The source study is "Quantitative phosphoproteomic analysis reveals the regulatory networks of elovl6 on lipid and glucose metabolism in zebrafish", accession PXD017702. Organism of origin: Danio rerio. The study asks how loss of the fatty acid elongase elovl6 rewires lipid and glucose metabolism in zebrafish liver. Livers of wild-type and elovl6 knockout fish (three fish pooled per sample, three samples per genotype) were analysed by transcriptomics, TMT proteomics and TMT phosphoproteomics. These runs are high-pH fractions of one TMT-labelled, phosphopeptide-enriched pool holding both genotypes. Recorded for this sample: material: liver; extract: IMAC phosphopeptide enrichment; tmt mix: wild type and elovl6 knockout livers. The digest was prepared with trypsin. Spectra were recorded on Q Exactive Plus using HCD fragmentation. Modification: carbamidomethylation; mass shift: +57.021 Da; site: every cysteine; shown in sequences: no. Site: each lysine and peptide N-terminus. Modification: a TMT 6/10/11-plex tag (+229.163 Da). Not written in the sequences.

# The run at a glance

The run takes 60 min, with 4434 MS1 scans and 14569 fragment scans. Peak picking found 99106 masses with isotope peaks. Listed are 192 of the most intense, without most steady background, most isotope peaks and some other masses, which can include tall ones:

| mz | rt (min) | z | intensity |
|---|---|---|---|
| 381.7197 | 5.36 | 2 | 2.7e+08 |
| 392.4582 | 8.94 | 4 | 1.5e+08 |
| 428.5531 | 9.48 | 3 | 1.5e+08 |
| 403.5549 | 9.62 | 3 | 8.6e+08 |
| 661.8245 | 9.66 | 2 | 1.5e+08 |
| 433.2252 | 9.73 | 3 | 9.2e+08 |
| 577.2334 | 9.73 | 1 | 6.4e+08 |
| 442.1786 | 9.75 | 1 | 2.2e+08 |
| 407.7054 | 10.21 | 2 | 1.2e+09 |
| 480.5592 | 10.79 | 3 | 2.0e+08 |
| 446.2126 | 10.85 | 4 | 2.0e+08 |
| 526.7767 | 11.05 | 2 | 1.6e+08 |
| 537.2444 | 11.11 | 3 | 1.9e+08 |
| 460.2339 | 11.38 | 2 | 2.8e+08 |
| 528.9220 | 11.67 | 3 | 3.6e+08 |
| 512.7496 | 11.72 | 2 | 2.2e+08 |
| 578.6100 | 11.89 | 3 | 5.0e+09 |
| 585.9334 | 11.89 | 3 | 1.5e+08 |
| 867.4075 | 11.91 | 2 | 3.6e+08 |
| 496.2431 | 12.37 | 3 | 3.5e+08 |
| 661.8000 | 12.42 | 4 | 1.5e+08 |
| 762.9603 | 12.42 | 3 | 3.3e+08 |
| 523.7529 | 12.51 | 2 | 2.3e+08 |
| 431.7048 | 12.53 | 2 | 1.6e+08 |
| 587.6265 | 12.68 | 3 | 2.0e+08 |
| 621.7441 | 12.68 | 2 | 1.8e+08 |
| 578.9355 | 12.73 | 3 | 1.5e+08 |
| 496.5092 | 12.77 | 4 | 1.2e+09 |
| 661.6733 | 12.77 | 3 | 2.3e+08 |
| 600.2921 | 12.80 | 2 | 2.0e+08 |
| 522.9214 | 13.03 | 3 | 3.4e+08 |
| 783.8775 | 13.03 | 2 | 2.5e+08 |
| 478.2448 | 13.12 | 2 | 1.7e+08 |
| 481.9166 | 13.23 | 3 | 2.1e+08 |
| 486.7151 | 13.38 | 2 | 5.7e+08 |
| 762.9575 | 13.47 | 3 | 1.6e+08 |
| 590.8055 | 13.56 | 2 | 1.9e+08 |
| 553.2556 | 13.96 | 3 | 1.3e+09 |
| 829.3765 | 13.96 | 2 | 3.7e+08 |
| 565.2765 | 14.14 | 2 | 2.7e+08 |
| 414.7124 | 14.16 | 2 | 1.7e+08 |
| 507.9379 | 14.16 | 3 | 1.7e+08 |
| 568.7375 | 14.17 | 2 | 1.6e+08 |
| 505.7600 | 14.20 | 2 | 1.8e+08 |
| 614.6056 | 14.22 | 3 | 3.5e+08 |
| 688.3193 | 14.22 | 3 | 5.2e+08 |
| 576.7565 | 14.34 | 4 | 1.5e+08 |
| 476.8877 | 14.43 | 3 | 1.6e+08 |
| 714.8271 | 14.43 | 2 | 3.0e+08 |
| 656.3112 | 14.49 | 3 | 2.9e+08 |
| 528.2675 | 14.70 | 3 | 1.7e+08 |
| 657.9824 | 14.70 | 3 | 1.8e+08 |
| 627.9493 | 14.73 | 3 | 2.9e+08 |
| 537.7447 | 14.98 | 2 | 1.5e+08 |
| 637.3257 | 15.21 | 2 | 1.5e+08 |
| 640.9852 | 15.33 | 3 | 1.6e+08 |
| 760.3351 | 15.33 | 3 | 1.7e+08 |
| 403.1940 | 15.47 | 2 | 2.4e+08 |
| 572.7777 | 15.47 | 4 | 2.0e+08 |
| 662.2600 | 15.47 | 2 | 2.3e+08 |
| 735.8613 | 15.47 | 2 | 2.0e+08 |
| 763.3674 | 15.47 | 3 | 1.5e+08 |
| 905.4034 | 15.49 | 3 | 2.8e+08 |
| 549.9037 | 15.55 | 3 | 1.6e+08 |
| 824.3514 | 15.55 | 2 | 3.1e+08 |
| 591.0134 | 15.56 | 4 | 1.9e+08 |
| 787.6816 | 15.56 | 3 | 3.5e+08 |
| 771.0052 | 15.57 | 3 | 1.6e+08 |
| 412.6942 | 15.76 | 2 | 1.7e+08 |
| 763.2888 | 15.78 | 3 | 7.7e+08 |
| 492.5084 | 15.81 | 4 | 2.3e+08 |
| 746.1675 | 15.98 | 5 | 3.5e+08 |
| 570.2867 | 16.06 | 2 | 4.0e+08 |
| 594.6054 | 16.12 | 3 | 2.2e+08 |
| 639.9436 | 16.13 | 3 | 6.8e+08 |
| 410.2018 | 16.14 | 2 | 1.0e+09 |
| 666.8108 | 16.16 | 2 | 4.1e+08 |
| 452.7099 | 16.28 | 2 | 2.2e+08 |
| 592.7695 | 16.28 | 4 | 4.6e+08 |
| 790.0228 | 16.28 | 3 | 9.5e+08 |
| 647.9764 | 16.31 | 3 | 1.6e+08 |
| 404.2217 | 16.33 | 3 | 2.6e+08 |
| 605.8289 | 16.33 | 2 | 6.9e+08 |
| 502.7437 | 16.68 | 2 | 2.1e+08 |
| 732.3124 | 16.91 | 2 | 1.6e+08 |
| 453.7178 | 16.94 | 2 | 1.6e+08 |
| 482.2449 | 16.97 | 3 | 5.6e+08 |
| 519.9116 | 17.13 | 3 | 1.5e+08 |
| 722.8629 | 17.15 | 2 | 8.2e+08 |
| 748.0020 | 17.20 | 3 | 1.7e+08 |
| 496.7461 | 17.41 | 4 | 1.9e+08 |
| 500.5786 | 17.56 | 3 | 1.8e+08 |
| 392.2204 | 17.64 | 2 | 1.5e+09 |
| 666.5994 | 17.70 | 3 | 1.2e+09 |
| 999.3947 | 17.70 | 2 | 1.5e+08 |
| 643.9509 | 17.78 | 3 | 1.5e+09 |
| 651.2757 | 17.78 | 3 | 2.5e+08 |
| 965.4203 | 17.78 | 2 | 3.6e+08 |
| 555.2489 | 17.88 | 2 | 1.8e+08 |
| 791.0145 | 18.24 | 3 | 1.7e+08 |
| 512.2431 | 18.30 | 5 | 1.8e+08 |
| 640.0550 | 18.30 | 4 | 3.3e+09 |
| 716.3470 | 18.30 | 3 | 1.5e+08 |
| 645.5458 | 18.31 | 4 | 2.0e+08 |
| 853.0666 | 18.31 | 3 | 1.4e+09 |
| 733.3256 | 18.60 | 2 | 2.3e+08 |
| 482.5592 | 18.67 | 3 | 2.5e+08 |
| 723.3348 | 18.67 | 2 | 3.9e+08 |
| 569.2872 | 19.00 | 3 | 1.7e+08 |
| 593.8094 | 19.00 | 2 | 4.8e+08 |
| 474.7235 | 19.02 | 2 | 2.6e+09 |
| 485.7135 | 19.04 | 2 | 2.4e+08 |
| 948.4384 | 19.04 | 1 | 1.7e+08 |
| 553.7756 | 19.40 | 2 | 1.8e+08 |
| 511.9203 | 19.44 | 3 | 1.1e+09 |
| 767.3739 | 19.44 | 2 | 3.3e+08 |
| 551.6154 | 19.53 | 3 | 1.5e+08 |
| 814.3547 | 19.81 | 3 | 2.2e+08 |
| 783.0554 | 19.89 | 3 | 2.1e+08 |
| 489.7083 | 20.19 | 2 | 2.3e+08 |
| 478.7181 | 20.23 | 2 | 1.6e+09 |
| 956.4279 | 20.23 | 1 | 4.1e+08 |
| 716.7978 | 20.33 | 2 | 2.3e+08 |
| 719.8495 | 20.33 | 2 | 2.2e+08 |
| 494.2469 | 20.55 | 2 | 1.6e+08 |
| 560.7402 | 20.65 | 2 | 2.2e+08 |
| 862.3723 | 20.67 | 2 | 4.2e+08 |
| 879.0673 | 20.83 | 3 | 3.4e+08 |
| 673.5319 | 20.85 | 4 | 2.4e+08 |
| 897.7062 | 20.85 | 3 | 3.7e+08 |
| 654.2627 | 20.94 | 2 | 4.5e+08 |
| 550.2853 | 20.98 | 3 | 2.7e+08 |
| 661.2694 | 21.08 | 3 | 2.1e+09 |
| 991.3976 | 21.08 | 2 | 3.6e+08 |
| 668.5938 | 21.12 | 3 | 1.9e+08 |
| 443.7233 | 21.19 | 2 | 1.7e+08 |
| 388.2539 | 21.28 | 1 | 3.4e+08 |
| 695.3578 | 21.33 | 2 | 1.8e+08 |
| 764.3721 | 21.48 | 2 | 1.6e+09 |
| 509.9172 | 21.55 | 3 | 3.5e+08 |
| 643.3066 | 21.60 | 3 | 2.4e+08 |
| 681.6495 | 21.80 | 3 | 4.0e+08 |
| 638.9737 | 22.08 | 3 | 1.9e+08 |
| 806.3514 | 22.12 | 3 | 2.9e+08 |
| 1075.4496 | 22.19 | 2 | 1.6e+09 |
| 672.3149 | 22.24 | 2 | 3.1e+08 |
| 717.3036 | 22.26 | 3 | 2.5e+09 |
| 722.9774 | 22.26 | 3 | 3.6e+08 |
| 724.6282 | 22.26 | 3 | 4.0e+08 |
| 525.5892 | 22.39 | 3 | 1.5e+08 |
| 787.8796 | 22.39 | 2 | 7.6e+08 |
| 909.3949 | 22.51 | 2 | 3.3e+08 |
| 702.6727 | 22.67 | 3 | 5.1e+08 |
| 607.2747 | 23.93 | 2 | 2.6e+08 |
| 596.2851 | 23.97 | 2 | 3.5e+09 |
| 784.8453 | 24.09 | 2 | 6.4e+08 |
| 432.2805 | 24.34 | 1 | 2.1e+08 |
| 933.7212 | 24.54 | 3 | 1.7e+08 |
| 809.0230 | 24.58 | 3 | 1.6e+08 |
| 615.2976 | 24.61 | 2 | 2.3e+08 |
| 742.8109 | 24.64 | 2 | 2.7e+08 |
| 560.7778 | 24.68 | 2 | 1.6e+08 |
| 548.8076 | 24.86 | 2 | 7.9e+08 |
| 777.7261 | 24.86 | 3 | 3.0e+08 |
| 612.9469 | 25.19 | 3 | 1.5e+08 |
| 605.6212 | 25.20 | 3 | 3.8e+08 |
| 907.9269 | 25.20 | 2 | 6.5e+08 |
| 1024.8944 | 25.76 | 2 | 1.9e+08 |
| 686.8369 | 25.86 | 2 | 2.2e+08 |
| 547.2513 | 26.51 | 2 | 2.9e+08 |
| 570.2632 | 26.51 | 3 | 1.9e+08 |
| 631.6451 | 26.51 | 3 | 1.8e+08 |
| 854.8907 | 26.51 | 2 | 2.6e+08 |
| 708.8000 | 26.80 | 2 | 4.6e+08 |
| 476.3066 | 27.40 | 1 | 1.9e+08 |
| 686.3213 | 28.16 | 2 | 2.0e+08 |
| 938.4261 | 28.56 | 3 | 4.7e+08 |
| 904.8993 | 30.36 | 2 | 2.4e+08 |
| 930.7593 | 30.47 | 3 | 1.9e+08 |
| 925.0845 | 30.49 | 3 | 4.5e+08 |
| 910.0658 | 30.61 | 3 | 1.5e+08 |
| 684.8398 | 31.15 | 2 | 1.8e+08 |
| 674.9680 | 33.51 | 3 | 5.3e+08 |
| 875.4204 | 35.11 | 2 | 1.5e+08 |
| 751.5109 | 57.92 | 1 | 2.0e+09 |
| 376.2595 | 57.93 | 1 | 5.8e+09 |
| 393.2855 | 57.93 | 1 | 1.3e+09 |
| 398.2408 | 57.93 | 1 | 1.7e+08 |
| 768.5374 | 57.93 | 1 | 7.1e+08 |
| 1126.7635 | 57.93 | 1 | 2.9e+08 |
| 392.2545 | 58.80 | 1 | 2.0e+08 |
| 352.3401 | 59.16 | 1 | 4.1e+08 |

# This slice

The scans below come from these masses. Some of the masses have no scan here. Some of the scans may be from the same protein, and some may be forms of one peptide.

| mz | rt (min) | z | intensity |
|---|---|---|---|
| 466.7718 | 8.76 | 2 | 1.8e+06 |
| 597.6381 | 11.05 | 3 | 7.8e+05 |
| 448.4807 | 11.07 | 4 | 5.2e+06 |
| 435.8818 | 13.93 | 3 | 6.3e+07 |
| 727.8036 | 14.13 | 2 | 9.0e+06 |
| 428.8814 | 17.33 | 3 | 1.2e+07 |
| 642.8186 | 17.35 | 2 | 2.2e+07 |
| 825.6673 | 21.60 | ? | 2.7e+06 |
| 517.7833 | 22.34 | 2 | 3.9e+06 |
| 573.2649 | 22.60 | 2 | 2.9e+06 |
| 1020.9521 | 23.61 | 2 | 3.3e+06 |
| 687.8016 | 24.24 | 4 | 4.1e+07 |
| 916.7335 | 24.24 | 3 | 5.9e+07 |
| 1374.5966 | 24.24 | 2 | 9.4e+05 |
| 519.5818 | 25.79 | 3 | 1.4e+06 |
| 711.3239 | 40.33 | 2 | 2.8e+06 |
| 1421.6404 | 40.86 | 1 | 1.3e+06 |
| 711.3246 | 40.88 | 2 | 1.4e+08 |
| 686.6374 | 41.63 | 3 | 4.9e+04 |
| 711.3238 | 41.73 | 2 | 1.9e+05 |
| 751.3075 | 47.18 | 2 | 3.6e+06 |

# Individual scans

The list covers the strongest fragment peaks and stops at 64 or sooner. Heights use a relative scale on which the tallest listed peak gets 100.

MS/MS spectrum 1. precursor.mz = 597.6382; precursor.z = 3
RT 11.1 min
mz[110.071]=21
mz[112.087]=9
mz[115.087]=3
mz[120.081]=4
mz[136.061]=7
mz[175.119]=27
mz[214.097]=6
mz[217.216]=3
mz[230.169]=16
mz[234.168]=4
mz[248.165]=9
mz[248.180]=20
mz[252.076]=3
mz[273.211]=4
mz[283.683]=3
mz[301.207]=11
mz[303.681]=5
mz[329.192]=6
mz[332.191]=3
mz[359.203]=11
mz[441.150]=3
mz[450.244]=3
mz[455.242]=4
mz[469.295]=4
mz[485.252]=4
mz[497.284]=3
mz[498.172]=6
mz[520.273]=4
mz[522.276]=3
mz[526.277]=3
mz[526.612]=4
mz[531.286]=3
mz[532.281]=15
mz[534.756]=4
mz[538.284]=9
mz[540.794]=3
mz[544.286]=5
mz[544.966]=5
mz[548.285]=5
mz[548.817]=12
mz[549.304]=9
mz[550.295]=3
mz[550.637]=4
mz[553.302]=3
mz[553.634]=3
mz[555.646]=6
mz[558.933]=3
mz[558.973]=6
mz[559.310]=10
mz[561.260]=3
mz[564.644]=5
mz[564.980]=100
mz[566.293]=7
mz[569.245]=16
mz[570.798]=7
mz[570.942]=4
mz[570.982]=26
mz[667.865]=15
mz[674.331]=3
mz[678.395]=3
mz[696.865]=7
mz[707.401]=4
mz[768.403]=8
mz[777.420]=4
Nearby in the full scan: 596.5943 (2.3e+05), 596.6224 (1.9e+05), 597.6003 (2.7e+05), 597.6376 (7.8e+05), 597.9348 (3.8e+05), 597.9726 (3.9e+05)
What each peak is: 175.119 -> y1; 359.203 -> y3; 301.207 -> b1; 469.295 -> b3; 303.681 -> b4++; 707.401 -> b5; 549.304 -> b8++; 544.286 -> y10-H3PO4++; 696.865 -> y13-H3PO4++; 540.794 -> b8-NH3++; 667.865 -> b11-H3PO4++; 273.211 -> a1; 564.980 -> precursor-H3PO4+++; 559.310 -> internal PHRPA; 110.071 -> imm(H); 112.087 -> imm(R-NH3); 230.169 -> intact tag
Top hit: APAHTPHRPAS[Phospho]PSR [0.98]
From: Titin isoform X1 (ttn.1, A0AC58GHJ4)

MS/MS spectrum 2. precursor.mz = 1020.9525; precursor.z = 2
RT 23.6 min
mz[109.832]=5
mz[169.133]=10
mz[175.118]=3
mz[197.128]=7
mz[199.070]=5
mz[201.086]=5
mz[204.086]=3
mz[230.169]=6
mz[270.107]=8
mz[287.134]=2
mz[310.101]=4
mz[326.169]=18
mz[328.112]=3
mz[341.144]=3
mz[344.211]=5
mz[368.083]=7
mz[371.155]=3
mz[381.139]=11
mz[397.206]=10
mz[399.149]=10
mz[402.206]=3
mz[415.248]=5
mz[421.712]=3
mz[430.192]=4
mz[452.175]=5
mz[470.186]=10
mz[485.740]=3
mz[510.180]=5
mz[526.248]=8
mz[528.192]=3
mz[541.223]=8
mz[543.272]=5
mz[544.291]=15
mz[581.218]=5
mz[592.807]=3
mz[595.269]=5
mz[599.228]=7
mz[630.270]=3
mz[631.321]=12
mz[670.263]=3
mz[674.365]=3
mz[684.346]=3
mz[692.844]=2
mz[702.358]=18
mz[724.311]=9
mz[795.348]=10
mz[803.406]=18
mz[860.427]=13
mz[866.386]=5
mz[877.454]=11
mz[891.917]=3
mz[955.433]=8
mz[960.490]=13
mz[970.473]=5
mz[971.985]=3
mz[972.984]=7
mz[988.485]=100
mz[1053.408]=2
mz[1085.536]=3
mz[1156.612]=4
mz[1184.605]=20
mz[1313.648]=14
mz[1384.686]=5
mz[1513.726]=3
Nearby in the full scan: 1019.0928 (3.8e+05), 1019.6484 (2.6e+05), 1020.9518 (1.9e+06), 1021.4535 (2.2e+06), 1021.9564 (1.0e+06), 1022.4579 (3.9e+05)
What each peak is: 1053.408 -> y10; 344.211 -> b1; 415.248 -> b2; 544.291 -> b3; 631.321 -> b4; 702.358 -> b5; 803.406 -> b6; 860.427 -> b7; 988.485 -> b8; 1085.536 -> b9; 1184.605 -> b10; 1313.648 -> b11; 1384.686 -> b12; 1513.726 -> b13; 430.192 -> y5-H3PO4; 630.270 -> y7-H3PO4; 955.433 -> y10-H3PO4; 684.346 -> b5-H2O; 970.473 -> b8-H2O; 674.365 -> a5; 960.490 -> a8; 1156.612 -> a10; 169.133 -> internal PV-CO; 197.128 -> internal PV; 201.086 -> internal AE; 287.134 -> internal TGQ; 326.169 -> internal PVE; 368.083 -> internal AES[Phospho]; 397.206 -> internal PVEA; 526.248 -> internal PVEAE; 230.169 -> intact tag
Top hit: NAESATGQPVEAES[Phospho]EAAA [0.99]
From: Proliferation-associated 2G4, b (pa2g4b, Q6PHD8)

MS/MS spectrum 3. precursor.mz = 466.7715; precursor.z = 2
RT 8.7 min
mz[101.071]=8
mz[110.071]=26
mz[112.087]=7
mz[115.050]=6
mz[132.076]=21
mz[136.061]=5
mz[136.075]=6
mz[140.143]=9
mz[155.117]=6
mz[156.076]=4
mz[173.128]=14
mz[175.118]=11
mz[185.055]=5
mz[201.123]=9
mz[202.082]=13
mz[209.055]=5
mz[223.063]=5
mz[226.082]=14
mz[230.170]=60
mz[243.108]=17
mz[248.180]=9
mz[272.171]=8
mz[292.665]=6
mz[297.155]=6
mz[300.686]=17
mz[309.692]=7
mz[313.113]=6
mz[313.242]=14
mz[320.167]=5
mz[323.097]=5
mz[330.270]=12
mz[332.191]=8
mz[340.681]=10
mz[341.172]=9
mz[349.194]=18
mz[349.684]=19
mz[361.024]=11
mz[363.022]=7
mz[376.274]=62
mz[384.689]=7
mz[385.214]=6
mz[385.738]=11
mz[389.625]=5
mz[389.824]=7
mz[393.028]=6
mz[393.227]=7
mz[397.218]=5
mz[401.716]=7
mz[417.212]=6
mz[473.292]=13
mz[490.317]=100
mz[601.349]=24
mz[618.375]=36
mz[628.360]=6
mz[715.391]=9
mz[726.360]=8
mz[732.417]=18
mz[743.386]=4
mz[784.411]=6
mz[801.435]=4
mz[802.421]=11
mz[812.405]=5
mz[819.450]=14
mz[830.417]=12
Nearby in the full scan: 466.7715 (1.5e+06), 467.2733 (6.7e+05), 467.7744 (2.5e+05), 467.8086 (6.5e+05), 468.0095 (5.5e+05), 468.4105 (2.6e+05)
What each peak is: -
Top hit: unidentified

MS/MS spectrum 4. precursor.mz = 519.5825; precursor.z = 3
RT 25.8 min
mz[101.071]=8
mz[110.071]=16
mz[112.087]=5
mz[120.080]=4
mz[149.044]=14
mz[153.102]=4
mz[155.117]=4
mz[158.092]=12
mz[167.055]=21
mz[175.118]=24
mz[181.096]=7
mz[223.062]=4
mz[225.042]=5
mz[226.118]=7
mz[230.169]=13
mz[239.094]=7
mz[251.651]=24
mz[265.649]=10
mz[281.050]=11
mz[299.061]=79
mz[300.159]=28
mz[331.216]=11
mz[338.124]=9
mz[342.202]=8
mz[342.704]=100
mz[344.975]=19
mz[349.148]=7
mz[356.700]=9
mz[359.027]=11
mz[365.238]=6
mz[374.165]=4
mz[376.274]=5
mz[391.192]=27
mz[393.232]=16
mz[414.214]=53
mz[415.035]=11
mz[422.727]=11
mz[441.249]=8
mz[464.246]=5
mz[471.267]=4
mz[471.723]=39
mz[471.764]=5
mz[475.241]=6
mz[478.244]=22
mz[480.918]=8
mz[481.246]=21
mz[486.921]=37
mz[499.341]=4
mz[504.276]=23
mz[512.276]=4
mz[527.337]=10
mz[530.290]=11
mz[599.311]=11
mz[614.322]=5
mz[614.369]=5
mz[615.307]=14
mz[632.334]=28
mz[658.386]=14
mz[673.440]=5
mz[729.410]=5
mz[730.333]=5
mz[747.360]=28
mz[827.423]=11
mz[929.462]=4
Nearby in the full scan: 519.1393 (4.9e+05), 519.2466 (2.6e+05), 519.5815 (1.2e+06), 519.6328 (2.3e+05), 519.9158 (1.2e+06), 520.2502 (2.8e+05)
What each peak is: 175.118 -> y1; 391.192 -> y3; 504.276 -> y4; 632.334 -> y5; 747.360 -> y6; 393.232 -> b1; 530.290 -> b2; 265.649 -> b2++; 349.148 -> b3++; 158.092 -> y1-NH3; 374.165 -> y3-NH3; 614.322 -> y5-H2O; 615.307 -> y5-NH3; 730.333 -> y6-NH3; 929.462 -> y8-H3PO4; 512.276 -> b2-H2O; 599.311 -> b3-H3PO4; 300.159 -> b3-H3PO4++; 356.700 -> b4-H3PO4++; 827.423 -> b5-H3PO4; 414.214 -> b5-H3PO4++; 478.244 -> b6-H3PO4++; 365.238 -> a1; 486.921 -> precursor-H3PO4+++; 101.071 -> imm(Q); 110.071 -> imm(H); 112.087 -> imm(R-NH3); 230.169 -> intact tag
Top hit: YHS[Phospho]LDQLSER [0.99]
From: Serine/threonine-protein phosphatase CPPED1 (cpped1, Q5U3W0)

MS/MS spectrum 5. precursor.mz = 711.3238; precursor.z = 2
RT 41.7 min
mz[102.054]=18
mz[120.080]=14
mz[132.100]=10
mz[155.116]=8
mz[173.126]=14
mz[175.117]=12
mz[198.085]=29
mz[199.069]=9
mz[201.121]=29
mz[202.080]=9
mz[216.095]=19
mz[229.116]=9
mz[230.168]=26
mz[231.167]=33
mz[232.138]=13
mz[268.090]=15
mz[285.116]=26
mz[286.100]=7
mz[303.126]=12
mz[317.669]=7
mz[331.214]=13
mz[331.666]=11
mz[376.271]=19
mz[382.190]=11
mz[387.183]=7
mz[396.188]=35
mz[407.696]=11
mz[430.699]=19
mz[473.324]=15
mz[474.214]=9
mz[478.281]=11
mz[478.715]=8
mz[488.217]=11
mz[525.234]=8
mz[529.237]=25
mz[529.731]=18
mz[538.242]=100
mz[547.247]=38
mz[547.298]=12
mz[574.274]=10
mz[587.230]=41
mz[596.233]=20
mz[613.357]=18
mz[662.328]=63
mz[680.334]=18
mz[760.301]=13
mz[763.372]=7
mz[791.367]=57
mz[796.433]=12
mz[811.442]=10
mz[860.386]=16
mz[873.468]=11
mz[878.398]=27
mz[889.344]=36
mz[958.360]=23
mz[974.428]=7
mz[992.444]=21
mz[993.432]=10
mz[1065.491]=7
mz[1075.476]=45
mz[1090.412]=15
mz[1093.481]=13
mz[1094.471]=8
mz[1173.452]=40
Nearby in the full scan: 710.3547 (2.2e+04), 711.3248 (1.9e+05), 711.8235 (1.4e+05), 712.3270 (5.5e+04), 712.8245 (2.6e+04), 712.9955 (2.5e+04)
What each peak is: 132.100 -> y1; 231.167 -> y2; 662.328 -> y6; 331.214 -> b1; 478.281 -> b2; 760.301 -> b4; 889.344 -> b5; 1090.412 -> b7; 993.432 -> y9-H3PO4; 547.298 -> b3-H3PO4; 791.367 -> b5-H3PO4; 878.398 -> b6-H3PO4; 958.360 -> b6-H2O; 992.444 -> b7-H3PO4; 1093.481 -> b8-H3PO4; 1173.452 -> b8-H2O; 285.116 -> internal SNT-H2O; 303.126 -> internal SNT; 102.054 -> imm(E); 120.080 -> imm(F); 230.168 -> intact tag
Top hit: TFS[Phospho]DESNTVI [0.99]
From: Phospholipid-transporting ATPase (atp11c, A0A8M9PUH0)

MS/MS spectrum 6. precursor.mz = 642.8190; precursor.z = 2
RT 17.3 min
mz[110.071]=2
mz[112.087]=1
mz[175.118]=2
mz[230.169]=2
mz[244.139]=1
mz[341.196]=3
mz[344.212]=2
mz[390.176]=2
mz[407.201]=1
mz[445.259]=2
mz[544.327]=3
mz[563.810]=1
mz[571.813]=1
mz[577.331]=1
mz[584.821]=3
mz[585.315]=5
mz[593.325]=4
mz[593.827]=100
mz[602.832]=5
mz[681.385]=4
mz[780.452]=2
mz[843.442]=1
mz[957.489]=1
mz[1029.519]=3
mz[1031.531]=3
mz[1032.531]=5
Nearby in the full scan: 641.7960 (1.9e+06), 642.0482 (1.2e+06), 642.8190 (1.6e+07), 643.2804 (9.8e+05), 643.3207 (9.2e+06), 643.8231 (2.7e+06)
What each peak is: 175.118 -> y1; 344.212 -> b1; 445.259 -> b2; 544.327 -> b3; 681.385 -> b4; 341.196 -> b4++; 780.452 -> b5; 244.139 -> y2-H3PO4; 407.201 -> y3-H3PO4; 843.442 -> y7-H3PO4; 593.827 -> precursor-H3PO4++; 110.071 -> imm(H); 112.087 -> imm(R-NH3); 230.169 -> intact tag
Top hit: NTVHVYS[Phospho]R [0.99]
From: Catalase (cat, Q9PT92)

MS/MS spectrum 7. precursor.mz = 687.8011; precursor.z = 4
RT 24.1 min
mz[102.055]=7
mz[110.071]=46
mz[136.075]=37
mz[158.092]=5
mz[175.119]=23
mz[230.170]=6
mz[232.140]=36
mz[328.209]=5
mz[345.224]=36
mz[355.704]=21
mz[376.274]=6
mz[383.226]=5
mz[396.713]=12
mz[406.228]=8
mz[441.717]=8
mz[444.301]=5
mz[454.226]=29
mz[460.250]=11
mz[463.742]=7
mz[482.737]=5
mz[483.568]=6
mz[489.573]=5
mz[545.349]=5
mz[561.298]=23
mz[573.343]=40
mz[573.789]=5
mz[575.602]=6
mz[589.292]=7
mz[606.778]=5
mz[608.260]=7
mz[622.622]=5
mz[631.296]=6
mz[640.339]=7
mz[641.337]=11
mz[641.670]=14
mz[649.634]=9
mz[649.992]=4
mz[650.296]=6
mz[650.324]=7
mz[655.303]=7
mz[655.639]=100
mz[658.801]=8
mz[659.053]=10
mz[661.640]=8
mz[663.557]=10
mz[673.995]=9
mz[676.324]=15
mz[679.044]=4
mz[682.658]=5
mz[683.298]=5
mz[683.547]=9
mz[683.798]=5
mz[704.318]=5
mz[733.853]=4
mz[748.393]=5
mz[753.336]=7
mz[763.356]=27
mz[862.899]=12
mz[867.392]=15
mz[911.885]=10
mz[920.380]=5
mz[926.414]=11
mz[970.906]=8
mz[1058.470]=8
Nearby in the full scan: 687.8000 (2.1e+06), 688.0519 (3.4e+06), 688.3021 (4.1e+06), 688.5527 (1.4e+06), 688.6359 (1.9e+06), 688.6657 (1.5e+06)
What each peak is: 175.119 -> y1; 345.224 -> y3; 460.250 -> y4; 561.298 -> y5; 676.324 -> y6; 763.356 -> y7; 926.414 -> y8; 444.301 -> b2; 573.343 -> b3; 355.704 -> b4++; 406.228 -> b5++; 463.742 -> b6++; 911.885 -> b13++; 608.260 -> b13+++; 158.092 -> y1-NH3; 920.380 -> y16-H3PO4++; 970.906 -> y17-H3PO4++; 733.853 -> b11-H3PO4++; 862.899 -> b13-H3PO4++; 545.349 -> a3; 683.298 -> precursor-H2O++++; 683.547 -> precursor-NH3++++; 102.055 -> imm(E); 110.071 -> imm(H); 136.075 -> imm(Y); 230.170 -> intact tag; 683.798 -> precursor-NH3++++ isotope
Top hit: LTEHTDAERS[Phospho]DEEYSDTDGLR [0.95]
From: Trafficking protein particle complex subunit 10 (trappc10, A0AC58GUB8)

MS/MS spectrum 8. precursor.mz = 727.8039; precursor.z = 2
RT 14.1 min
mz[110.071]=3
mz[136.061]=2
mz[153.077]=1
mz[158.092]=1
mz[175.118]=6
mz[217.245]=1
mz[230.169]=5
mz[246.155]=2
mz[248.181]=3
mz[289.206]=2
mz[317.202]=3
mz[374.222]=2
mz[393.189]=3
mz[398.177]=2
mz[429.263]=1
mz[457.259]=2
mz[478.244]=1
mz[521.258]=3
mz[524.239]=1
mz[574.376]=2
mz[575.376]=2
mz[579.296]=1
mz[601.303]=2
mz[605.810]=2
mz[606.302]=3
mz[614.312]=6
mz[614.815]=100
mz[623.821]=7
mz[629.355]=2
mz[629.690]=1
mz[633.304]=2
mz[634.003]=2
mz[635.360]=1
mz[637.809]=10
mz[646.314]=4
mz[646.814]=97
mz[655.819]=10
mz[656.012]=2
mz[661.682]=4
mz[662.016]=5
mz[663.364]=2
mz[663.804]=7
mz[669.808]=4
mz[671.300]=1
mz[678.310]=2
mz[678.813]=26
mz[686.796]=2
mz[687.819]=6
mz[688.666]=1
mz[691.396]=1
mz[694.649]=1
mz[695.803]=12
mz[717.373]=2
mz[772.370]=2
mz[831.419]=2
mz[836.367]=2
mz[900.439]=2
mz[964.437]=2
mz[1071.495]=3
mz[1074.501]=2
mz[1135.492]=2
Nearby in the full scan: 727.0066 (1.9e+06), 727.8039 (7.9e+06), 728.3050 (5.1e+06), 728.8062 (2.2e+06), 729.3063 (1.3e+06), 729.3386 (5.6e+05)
What each peak is: 175.118 -> y1; 246.155 -> y2; 393.189 -> y3; 317.202 -> b1; 374.222 -> b2; 521.258 -> b3; 158.092 -> y1-NH3; 836.367 -> y7-H3PO4; 457.259 -> b3-CH4SO; 717.373 -> b5-CH4SO; 831.419 -> b6-CH4SO; 964.437 -> b7-H3PO4; 289.206 -> a1; 678.813 -> precursor-H3PO4++; 695.803 -> precursor-CH4SO++; 230.169 -> intact tag
Top hit: SGM[Oxidation]PYNS[Phospho]M[Oxidation]AR [0.90]
From: Junction plakoglobin a (jupa, Q9PVF7)

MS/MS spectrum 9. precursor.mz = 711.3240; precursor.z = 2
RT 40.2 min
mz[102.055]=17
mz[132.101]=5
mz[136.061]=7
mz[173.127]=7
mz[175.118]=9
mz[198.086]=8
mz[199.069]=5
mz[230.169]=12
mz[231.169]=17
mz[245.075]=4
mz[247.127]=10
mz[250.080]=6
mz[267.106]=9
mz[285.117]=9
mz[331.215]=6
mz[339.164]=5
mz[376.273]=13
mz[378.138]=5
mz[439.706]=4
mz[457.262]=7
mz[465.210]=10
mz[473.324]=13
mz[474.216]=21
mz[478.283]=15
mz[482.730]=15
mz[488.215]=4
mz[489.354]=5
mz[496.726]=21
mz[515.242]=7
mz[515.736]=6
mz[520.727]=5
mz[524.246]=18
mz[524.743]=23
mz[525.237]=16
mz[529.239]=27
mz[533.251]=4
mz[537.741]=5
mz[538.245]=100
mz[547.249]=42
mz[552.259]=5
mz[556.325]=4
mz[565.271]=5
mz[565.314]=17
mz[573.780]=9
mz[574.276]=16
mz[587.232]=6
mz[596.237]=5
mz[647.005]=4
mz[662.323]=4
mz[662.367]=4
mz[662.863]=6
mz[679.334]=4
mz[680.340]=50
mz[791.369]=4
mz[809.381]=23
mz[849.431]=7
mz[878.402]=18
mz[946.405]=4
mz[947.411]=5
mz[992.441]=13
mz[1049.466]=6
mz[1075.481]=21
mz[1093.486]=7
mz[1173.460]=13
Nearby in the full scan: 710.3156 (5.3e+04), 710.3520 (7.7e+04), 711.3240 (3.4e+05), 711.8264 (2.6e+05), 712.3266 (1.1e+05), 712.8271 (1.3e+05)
Same precursor as scan 5, but 2 min earlier. A modification may sit on another residue here, which would move the fragments between the two sites. The peaks in common include that scan's b1, b2, y1 and y2.
What each peak is: 132.101 -> y1; 231.169 -> y2; 331.215 -> b1; 478.283 -> b2; 565.314 -> b3; 680.340 -> b4; 809.381 -> b5; 791.369 -> b5-H2O; 878.402 -> b6-H3PO4; 992.441 -> b7-H3PO4; 1093.486 -> b8-H3PO4; 1173.460 -> b8-H2O; 102.055 -> imm(E); 230.169 -> intact tag
Top hit: TFSDES[Phospho]NTVI [0.99]
From: Phospholipid-transporting ATPase (atp11c, A0A8M9PUH0)

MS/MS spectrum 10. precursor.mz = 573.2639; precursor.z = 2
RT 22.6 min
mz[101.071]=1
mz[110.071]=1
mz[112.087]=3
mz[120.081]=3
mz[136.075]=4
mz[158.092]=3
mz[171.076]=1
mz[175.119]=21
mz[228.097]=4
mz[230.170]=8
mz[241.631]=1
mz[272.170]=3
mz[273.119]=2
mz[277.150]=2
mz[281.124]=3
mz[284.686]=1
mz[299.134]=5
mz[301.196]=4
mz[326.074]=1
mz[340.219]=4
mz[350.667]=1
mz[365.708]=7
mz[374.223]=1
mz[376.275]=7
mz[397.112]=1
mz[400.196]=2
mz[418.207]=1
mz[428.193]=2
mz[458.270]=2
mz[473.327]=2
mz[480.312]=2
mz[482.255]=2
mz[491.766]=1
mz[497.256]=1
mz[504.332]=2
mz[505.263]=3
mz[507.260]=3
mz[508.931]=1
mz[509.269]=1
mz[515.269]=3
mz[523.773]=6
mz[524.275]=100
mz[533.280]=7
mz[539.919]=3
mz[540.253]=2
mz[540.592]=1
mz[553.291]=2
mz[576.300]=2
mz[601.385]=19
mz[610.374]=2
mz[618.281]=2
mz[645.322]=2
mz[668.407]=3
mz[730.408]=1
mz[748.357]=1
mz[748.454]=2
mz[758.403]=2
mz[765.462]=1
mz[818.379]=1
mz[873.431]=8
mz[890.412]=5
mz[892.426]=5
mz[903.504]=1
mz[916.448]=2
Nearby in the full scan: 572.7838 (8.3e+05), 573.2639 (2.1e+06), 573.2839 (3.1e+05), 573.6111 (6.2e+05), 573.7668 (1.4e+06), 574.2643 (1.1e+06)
What each peak is: 175.119 -> y1; 374.223 -> b2; 505.263 -> b3; 576.300 -> b4; 158.092 -> y1-NH3; 273.119 -> y2-NH3; 645.322 -> b5-H3PO4; 758.403 -> b6-H3PO4; 873.431 -> b7-H3PO4; 524.275 -> precursor-H3PO4++; 112.087 -> imm(R-NH3); 230.170 -> intact tag
Top hit: GSMAS[Phospho]LDR [0.85]
From: ARVCF delta catenin family member b isoform X1 (arvcfb, A0A8M3B2J5)

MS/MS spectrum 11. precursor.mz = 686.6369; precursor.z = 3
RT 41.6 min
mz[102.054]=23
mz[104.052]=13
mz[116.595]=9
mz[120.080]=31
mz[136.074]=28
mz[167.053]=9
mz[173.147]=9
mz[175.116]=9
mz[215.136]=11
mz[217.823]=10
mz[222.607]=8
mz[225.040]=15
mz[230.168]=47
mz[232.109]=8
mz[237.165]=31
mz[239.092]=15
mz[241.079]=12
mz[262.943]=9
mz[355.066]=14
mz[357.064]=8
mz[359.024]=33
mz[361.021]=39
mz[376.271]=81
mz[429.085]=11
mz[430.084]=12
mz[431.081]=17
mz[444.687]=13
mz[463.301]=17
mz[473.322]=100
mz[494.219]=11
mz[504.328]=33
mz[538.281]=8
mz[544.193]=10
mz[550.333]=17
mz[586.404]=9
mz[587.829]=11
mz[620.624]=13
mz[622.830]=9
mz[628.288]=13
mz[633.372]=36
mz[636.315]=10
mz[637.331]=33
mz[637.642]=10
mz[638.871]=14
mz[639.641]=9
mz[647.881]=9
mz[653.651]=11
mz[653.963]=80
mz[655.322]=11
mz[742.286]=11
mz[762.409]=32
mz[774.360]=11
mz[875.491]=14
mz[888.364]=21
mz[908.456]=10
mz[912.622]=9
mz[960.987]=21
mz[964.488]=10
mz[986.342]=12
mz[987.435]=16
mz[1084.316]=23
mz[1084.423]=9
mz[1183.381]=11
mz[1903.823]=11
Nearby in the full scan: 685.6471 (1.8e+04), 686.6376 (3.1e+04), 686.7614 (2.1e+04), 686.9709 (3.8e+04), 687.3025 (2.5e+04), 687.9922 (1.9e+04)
What each peak is: 376.271 -> y1; 504.328 -> y2; 633.372 -> y3; 762.409 -> y4; 875.491 -> y5; 1084.316 -> b6; 1183.381 -> b7; 986.342 -> b6-H3PO4; 102.054 -> imm(E); 104.052 -> imm(M); 230.168 -> intact tag
Top hit: EMS[Phospho]S[Phospho]MEVIEEQK [0.85]
From: Inositol 1,4,5-triphosphate receptor associated 2 (irag2, Q5RHB5)

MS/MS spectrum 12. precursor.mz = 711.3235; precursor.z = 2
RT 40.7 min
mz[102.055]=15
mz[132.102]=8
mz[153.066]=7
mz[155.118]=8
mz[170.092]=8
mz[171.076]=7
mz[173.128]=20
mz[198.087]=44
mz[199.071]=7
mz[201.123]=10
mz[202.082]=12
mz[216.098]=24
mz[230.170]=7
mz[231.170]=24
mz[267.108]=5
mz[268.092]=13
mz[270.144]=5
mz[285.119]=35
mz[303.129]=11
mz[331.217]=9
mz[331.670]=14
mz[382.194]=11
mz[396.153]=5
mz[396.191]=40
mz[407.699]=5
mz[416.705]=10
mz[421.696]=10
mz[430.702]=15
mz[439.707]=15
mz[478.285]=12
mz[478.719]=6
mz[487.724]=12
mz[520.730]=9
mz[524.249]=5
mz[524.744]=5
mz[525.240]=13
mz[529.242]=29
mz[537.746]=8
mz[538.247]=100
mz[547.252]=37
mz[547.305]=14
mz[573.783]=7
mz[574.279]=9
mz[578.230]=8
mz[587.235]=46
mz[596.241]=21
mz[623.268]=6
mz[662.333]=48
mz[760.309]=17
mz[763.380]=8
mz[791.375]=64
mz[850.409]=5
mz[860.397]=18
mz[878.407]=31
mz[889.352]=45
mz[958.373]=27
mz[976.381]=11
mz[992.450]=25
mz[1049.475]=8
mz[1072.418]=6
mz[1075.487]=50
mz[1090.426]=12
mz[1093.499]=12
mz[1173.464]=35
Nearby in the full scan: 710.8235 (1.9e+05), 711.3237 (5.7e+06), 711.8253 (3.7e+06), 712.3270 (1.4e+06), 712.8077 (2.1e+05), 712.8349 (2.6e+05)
Same precursor as scan 5. Recurring here: scan 5's b1, b2, b4, b5, b7, y1, y2 and y6.
What each peak is: 132.102 -> y1; 231.170 -> y2; 662.333 -> y6; 331.217 -> b1; 478.285 -> b2; 760.309 -> b4; 889.352 -> b5; 976.381 -> b6; 1090.426 -> b7; 547.305 -> b3-H3PO4; 791.375 -> b5-H3PO4; 878.407 -> b6-H3PO4; 958.373 -> b6-H2O; 992.450 -> b7-H3PO4; 1072.418 -> b7-H2O; 1093.499 -> b8-H3PO4; 1173.464 -> b8-H2O; 285.119 -> internal SNT-H2O; 303.129 -> internal SNT; 102.055 -> imm(E); 230.170 -> intact tag
Top hit: TFS[Phospho]DESNTVI [0.99]
From: Phospholipid-transporting ATPase (atp11c, A0A8M9PUH0)

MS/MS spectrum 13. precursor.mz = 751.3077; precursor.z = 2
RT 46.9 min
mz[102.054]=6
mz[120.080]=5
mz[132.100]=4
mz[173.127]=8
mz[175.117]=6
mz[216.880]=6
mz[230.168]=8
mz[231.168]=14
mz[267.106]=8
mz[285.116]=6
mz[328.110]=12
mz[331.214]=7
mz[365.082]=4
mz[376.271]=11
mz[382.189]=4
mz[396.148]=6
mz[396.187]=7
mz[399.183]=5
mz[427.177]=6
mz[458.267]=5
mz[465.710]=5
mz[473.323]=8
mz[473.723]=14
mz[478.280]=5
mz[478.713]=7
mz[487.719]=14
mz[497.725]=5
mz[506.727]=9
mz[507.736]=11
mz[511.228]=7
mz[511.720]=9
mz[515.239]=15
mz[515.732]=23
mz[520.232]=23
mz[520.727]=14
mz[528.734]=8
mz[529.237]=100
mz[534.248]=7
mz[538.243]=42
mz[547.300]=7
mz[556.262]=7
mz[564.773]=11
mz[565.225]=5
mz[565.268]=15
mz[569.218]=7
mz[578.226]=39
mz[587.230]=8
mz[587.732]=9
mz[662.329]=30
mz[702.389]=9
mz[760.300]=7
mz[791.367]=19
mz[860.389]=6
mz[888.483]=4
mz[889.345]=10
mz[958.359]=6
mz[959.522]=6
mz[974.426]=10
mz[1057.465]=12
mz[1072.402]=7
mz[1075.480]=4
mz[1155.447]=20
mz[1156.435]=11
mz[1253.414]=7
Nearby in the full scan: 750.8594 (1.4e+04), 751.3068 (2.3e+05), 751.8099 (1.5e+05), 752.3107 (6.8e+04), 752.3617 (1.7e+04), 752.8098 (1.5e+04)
Relative to scan 9, the neutral mass is about 79.97 Da heavier. Recurring here: that scan's b1, b2, y1 and y2. Moved by the same mass: that scan's b4 to 760.300, b5 to 889.345.
What each peak is: 132.100 -> y1; 231.168 -> y2; 331.214 -> b1; 478.280 -> b2; 760.300 -> b4; 889.345 -> b5; 547.300 -> b3-H3PO4; 662.329 -> b4-H3PO4; 791.367 -> b5-H3PO4; 958.359 -> b6-H3PO4; 1072.402 -> b7-H3PO4; 1253.414 -> b8-H2O; 102.054 -> imm(E); 120.080 -> imm(F); 230.168 -> intact tag
Top hit: TFS[Phospho]DES[Phospho]NTVI [0.98]
From: Phospholipid-transporting ATPase (atp11c, A0A8M9PUH0)

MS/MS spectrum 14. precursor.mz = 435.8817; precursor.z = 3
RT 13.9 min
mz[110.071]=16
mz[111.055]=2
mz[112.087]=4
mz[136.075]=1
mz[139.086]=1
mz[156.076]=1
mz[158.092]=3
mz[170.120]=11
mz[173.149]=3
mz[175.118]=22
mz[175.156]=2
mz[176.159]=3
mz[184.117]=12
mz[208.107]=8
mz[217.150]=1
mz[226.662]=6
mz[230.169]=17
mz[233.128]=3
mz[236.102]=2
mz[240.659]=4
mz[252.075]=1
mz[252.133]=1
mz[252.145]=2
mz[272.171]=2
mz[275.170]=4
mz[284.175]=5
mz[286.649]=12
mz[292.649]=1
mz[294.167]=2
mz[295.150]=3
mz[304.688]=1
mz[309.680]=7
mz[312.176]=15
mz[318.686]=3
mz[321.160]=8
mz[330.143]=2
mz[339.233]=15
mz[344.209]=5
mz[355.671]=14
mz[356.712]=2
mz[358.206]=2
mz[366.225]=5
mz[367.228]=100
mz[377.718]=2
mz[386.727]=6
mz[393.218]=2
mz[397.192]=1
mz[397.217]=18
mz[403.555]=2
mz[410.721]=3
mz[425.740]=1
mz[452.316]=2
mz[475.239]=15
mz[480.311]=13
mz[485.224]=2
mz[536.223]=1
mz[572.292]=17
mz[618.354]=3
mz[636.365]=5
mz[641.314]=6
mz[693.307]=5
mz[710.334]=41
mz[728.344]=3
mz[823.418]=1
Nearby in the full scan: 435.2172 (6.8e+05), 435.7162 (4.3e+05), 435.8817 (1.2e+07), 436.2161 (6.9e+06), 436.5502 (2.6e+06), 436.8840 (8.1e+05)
What each peak is: 175.118 -> y1; 312.176 -> y2; 475.239 -> y3; 572.292 -> y4; 286.649 -> y4++; 367.228 -> b1; 184.117 -> b1++; 480.311 -> b2; 240.659 -> b2++; 284.175 -> b3++; 158.092 -> y1-NH3; 294.167 -> y2-H2O; 295.150 -> y2-NH3; 641.314 -> y5-H3PO4; 321.160 -> y5-H3PO4++; 728.344 -> y6-H3PO4; 275.170 -> b3-H2O++; 636.365 -> b4-H3PO4; 318.686 -> b4-H3PO4++; 339.233 -> a1; 452.316 -> a2; 110.071 -> imm(H); 112.087 -> imm(R-NH3); 136.075 -> imm(Y); 230.169 -> intact tag
Top hit: HISS[Phospho]PYHR [0.99]
From: Enhancer of mRNA-decapping protein 4 (edc4, Q1LUT1)

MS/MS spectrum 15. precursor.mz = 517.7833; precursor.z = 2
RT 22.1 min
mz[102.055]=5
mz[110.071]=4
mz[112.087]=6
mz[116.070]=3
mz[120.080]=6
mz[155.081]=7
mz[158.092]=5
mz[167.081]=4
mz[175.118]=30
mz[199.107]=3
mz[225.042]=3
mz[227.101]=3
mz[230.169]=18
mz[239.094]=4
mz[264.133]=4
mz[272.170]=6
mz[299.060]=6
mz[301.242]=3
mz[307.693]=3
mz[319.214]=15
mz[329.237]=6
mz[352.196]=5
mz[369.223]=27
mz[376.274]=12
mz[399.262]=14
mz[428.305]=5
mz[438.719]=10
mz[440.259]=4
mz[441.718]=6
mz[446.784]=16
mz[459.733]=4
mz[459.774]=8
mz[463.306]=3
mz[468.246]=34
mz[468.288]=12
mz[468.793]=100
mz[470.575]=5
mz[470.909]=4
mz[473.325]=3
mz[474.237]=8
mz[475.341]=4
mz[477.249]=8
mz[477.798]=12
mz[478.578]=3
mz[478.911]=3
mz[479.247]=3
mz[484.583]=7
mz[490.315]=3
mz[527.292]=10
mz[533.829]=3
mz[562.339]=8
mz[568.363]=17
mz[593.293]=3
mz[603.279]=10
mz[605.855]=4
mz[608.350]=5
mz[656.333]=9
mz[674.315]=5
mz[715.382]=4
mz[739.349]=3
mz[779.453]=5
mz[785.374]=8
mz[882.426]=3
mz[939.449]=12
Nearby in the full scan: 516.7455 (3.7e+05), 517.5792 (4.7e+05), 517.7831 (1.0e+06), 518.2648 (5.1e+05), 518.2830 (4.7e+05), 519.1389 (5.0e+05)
What each peak is: 175.118 -> y1; 272.170 -> y2; 369.223 -> y3; 329.237 -> b1; 428.305 -> b2; 158.092 -> y1-NH3; 352.196 -> y3-NH3; 608.350 -> y6-H3PO4; 568.363 -> b4-H3PO4; 301.242 -> a1; 468.793 -> precursor-H3PO4++; 112.087 -> imm(R-NH3); 230.169 -> intact tag
Top hit: VVAS[Phospho]PPR [0.70]
From: Titin isoform X1 (ttn.1, A0AC58GHJ4), if the peptide is right

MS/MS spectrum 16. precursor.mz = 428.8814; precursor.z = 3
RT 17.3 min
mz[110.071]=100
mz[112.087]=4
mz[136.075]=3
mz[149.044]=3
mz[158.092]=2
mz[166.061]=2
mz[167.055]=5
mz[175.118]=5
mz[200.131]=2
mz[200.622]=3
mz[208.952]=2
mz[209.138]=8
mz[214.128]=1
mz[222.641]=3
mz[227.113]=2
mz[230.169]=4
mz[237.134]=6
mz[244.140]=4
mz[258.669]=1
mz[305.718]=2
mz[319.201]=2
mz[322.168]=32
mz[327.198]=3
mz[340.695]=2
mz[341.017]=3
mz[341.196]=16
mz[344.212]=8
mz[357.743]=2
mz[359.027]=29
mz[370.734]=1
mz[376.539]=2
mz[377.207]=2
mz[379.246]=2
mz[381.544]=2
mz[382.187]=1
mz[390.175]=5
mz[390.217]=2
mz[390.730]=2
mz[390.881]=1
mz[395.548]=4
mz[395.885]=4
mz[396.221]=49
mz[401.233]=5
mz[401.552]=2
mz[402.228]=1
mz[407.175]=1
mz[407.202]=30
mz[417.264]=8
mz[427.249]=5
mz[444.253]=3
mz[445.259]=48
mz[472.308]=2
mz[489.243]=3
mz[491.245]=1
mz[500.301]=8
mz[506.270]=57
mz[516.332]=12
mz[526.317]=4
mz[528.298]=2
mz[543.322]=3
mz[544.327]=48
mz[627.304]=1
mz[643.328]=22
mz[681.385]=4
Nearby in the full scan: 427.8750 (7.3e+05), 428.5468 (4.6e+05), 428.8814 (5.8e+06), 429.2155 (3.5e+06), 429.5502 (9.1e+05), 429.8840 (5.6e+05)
Same neutral mass as scan 6, at another charge and at about the same time. Recurring here: scan 6's b1, b2, b3, b4, b4++ and y1.
What each peak is: 175.118 -> y1; 344.212 -> b1; 445.259 -> b2; 544.327 -> b3; 681.385 -> b4; 341.196 -> b4++; 390.730 -> b5++; 158.092 -> y1-NH3; 244.140 -> y2-H3PO4; 407.202 -> y3-H3PO4; 506.270 -> y4-H3PO4; 643.328 -> y5-H3PO4; 322.168 -> y5-H3PO4++; 427.249 -> b2-H2O; 526.317 -> b3-H2O; 417.264 -> a2; 516.332 -> a3; 396.221 -> precursor-H3PO4+++; 209.138 -> internal VH-CO; 237.134 -> internal VH; 110.071 -> imm(H); 112.087 -> imm(R-NH3); 136.075 -> imm(Y); 230.169 -> intact tag
Top hit: NTVHVYS[Phospho]R [0.99]
From: Catalase (cat, Q9PT92)

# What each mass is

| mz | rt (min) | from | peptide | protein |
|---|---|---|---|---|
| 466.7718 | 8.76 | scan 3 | unknown | - |
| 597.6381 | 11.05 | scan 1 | APAHTPHRPAS[Phospho]PSR | ttn.1 |
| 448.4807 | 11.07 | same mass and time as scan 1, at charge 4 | APAHTPHRPAS[Phospho]PSR | ttn.1 |
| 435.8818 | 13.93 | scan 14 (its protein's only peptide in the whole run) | HISS[Phospho]PYHR | edc4 (rests on one peptide) |
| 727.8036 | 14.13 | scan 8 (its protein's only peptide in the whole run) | SGM[Oxidation]PYNS[Phospho]M[Oxidation]AR | jupa (rests on one peptide) |
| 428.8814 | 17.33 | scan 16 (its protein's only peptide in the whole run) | NTVHVYS[Phospho]R | cat (rests on one peptide) |
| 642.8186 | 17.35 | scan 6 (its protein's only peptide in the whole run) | NTVHVYS[Phospho]R | cat (rests on one peptide) |
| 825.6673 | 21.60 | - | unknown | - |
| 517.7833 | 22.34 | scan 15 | VVAS[Phospho]PPR (uncertain) | ttn.1, if the peptide is right |
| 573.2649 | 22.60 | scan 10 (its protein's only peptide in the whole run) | GSMAS[Phospho]LDR | arvcfb (rests on one peptide) |
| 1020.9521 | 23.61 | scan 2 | NAESATGQPVEAES[Phospho]EAAA | pa2g4b |
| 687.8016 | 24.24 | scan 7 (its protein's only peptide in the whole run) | LTEHTDAERS[Phospho]DEEYSDTDGLR | trappc10 (rests on one peptide) |
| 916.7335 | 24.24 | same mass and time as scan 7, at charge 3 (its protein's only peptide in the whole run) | LTEHTDAERS[Phospho]DEEYSDTDGLR | trappc10 (rests on one peptide) |
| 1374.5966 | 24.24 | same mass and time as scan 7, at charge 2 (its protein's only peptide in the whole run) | LTEHTDAERS[Phospho]DEEYSDTDGLR | trappc10 (rests on one peptide) |
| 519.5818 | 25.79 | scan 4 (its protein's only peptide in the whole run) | YHS[Phospho]LDQLSER | cpped1 (rests on one peptide) |
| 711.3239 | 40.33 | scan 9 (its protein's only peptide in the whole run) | TFSDES[Phospho]NTVI | atp11c (rests on one peptide) |
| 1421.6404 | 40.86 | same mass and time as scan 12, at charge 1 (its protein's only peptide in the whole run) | TFS[Phospho]DESNTVI | atp11c (rests on one peptide) |
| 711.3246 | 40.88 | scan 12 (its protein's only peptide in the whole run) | TFS[Phospho]DESNTVI | atp11c (rests on one peptide) |
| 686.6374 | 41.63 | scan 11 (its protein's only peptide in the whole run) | EMS[Phospho]S[Phospho]MEVIEEQK | irag2 (rests on one peptide) |
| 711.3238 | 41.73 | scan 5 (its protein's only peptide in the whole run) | TFS[Phospho]DESNTVI | atp11c (rests on one peptide) |
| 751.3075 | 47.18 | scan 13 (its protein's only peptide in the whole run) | TFS[Phospho]DES[Phospho]NTVI | atp11c (rests on one peptide) |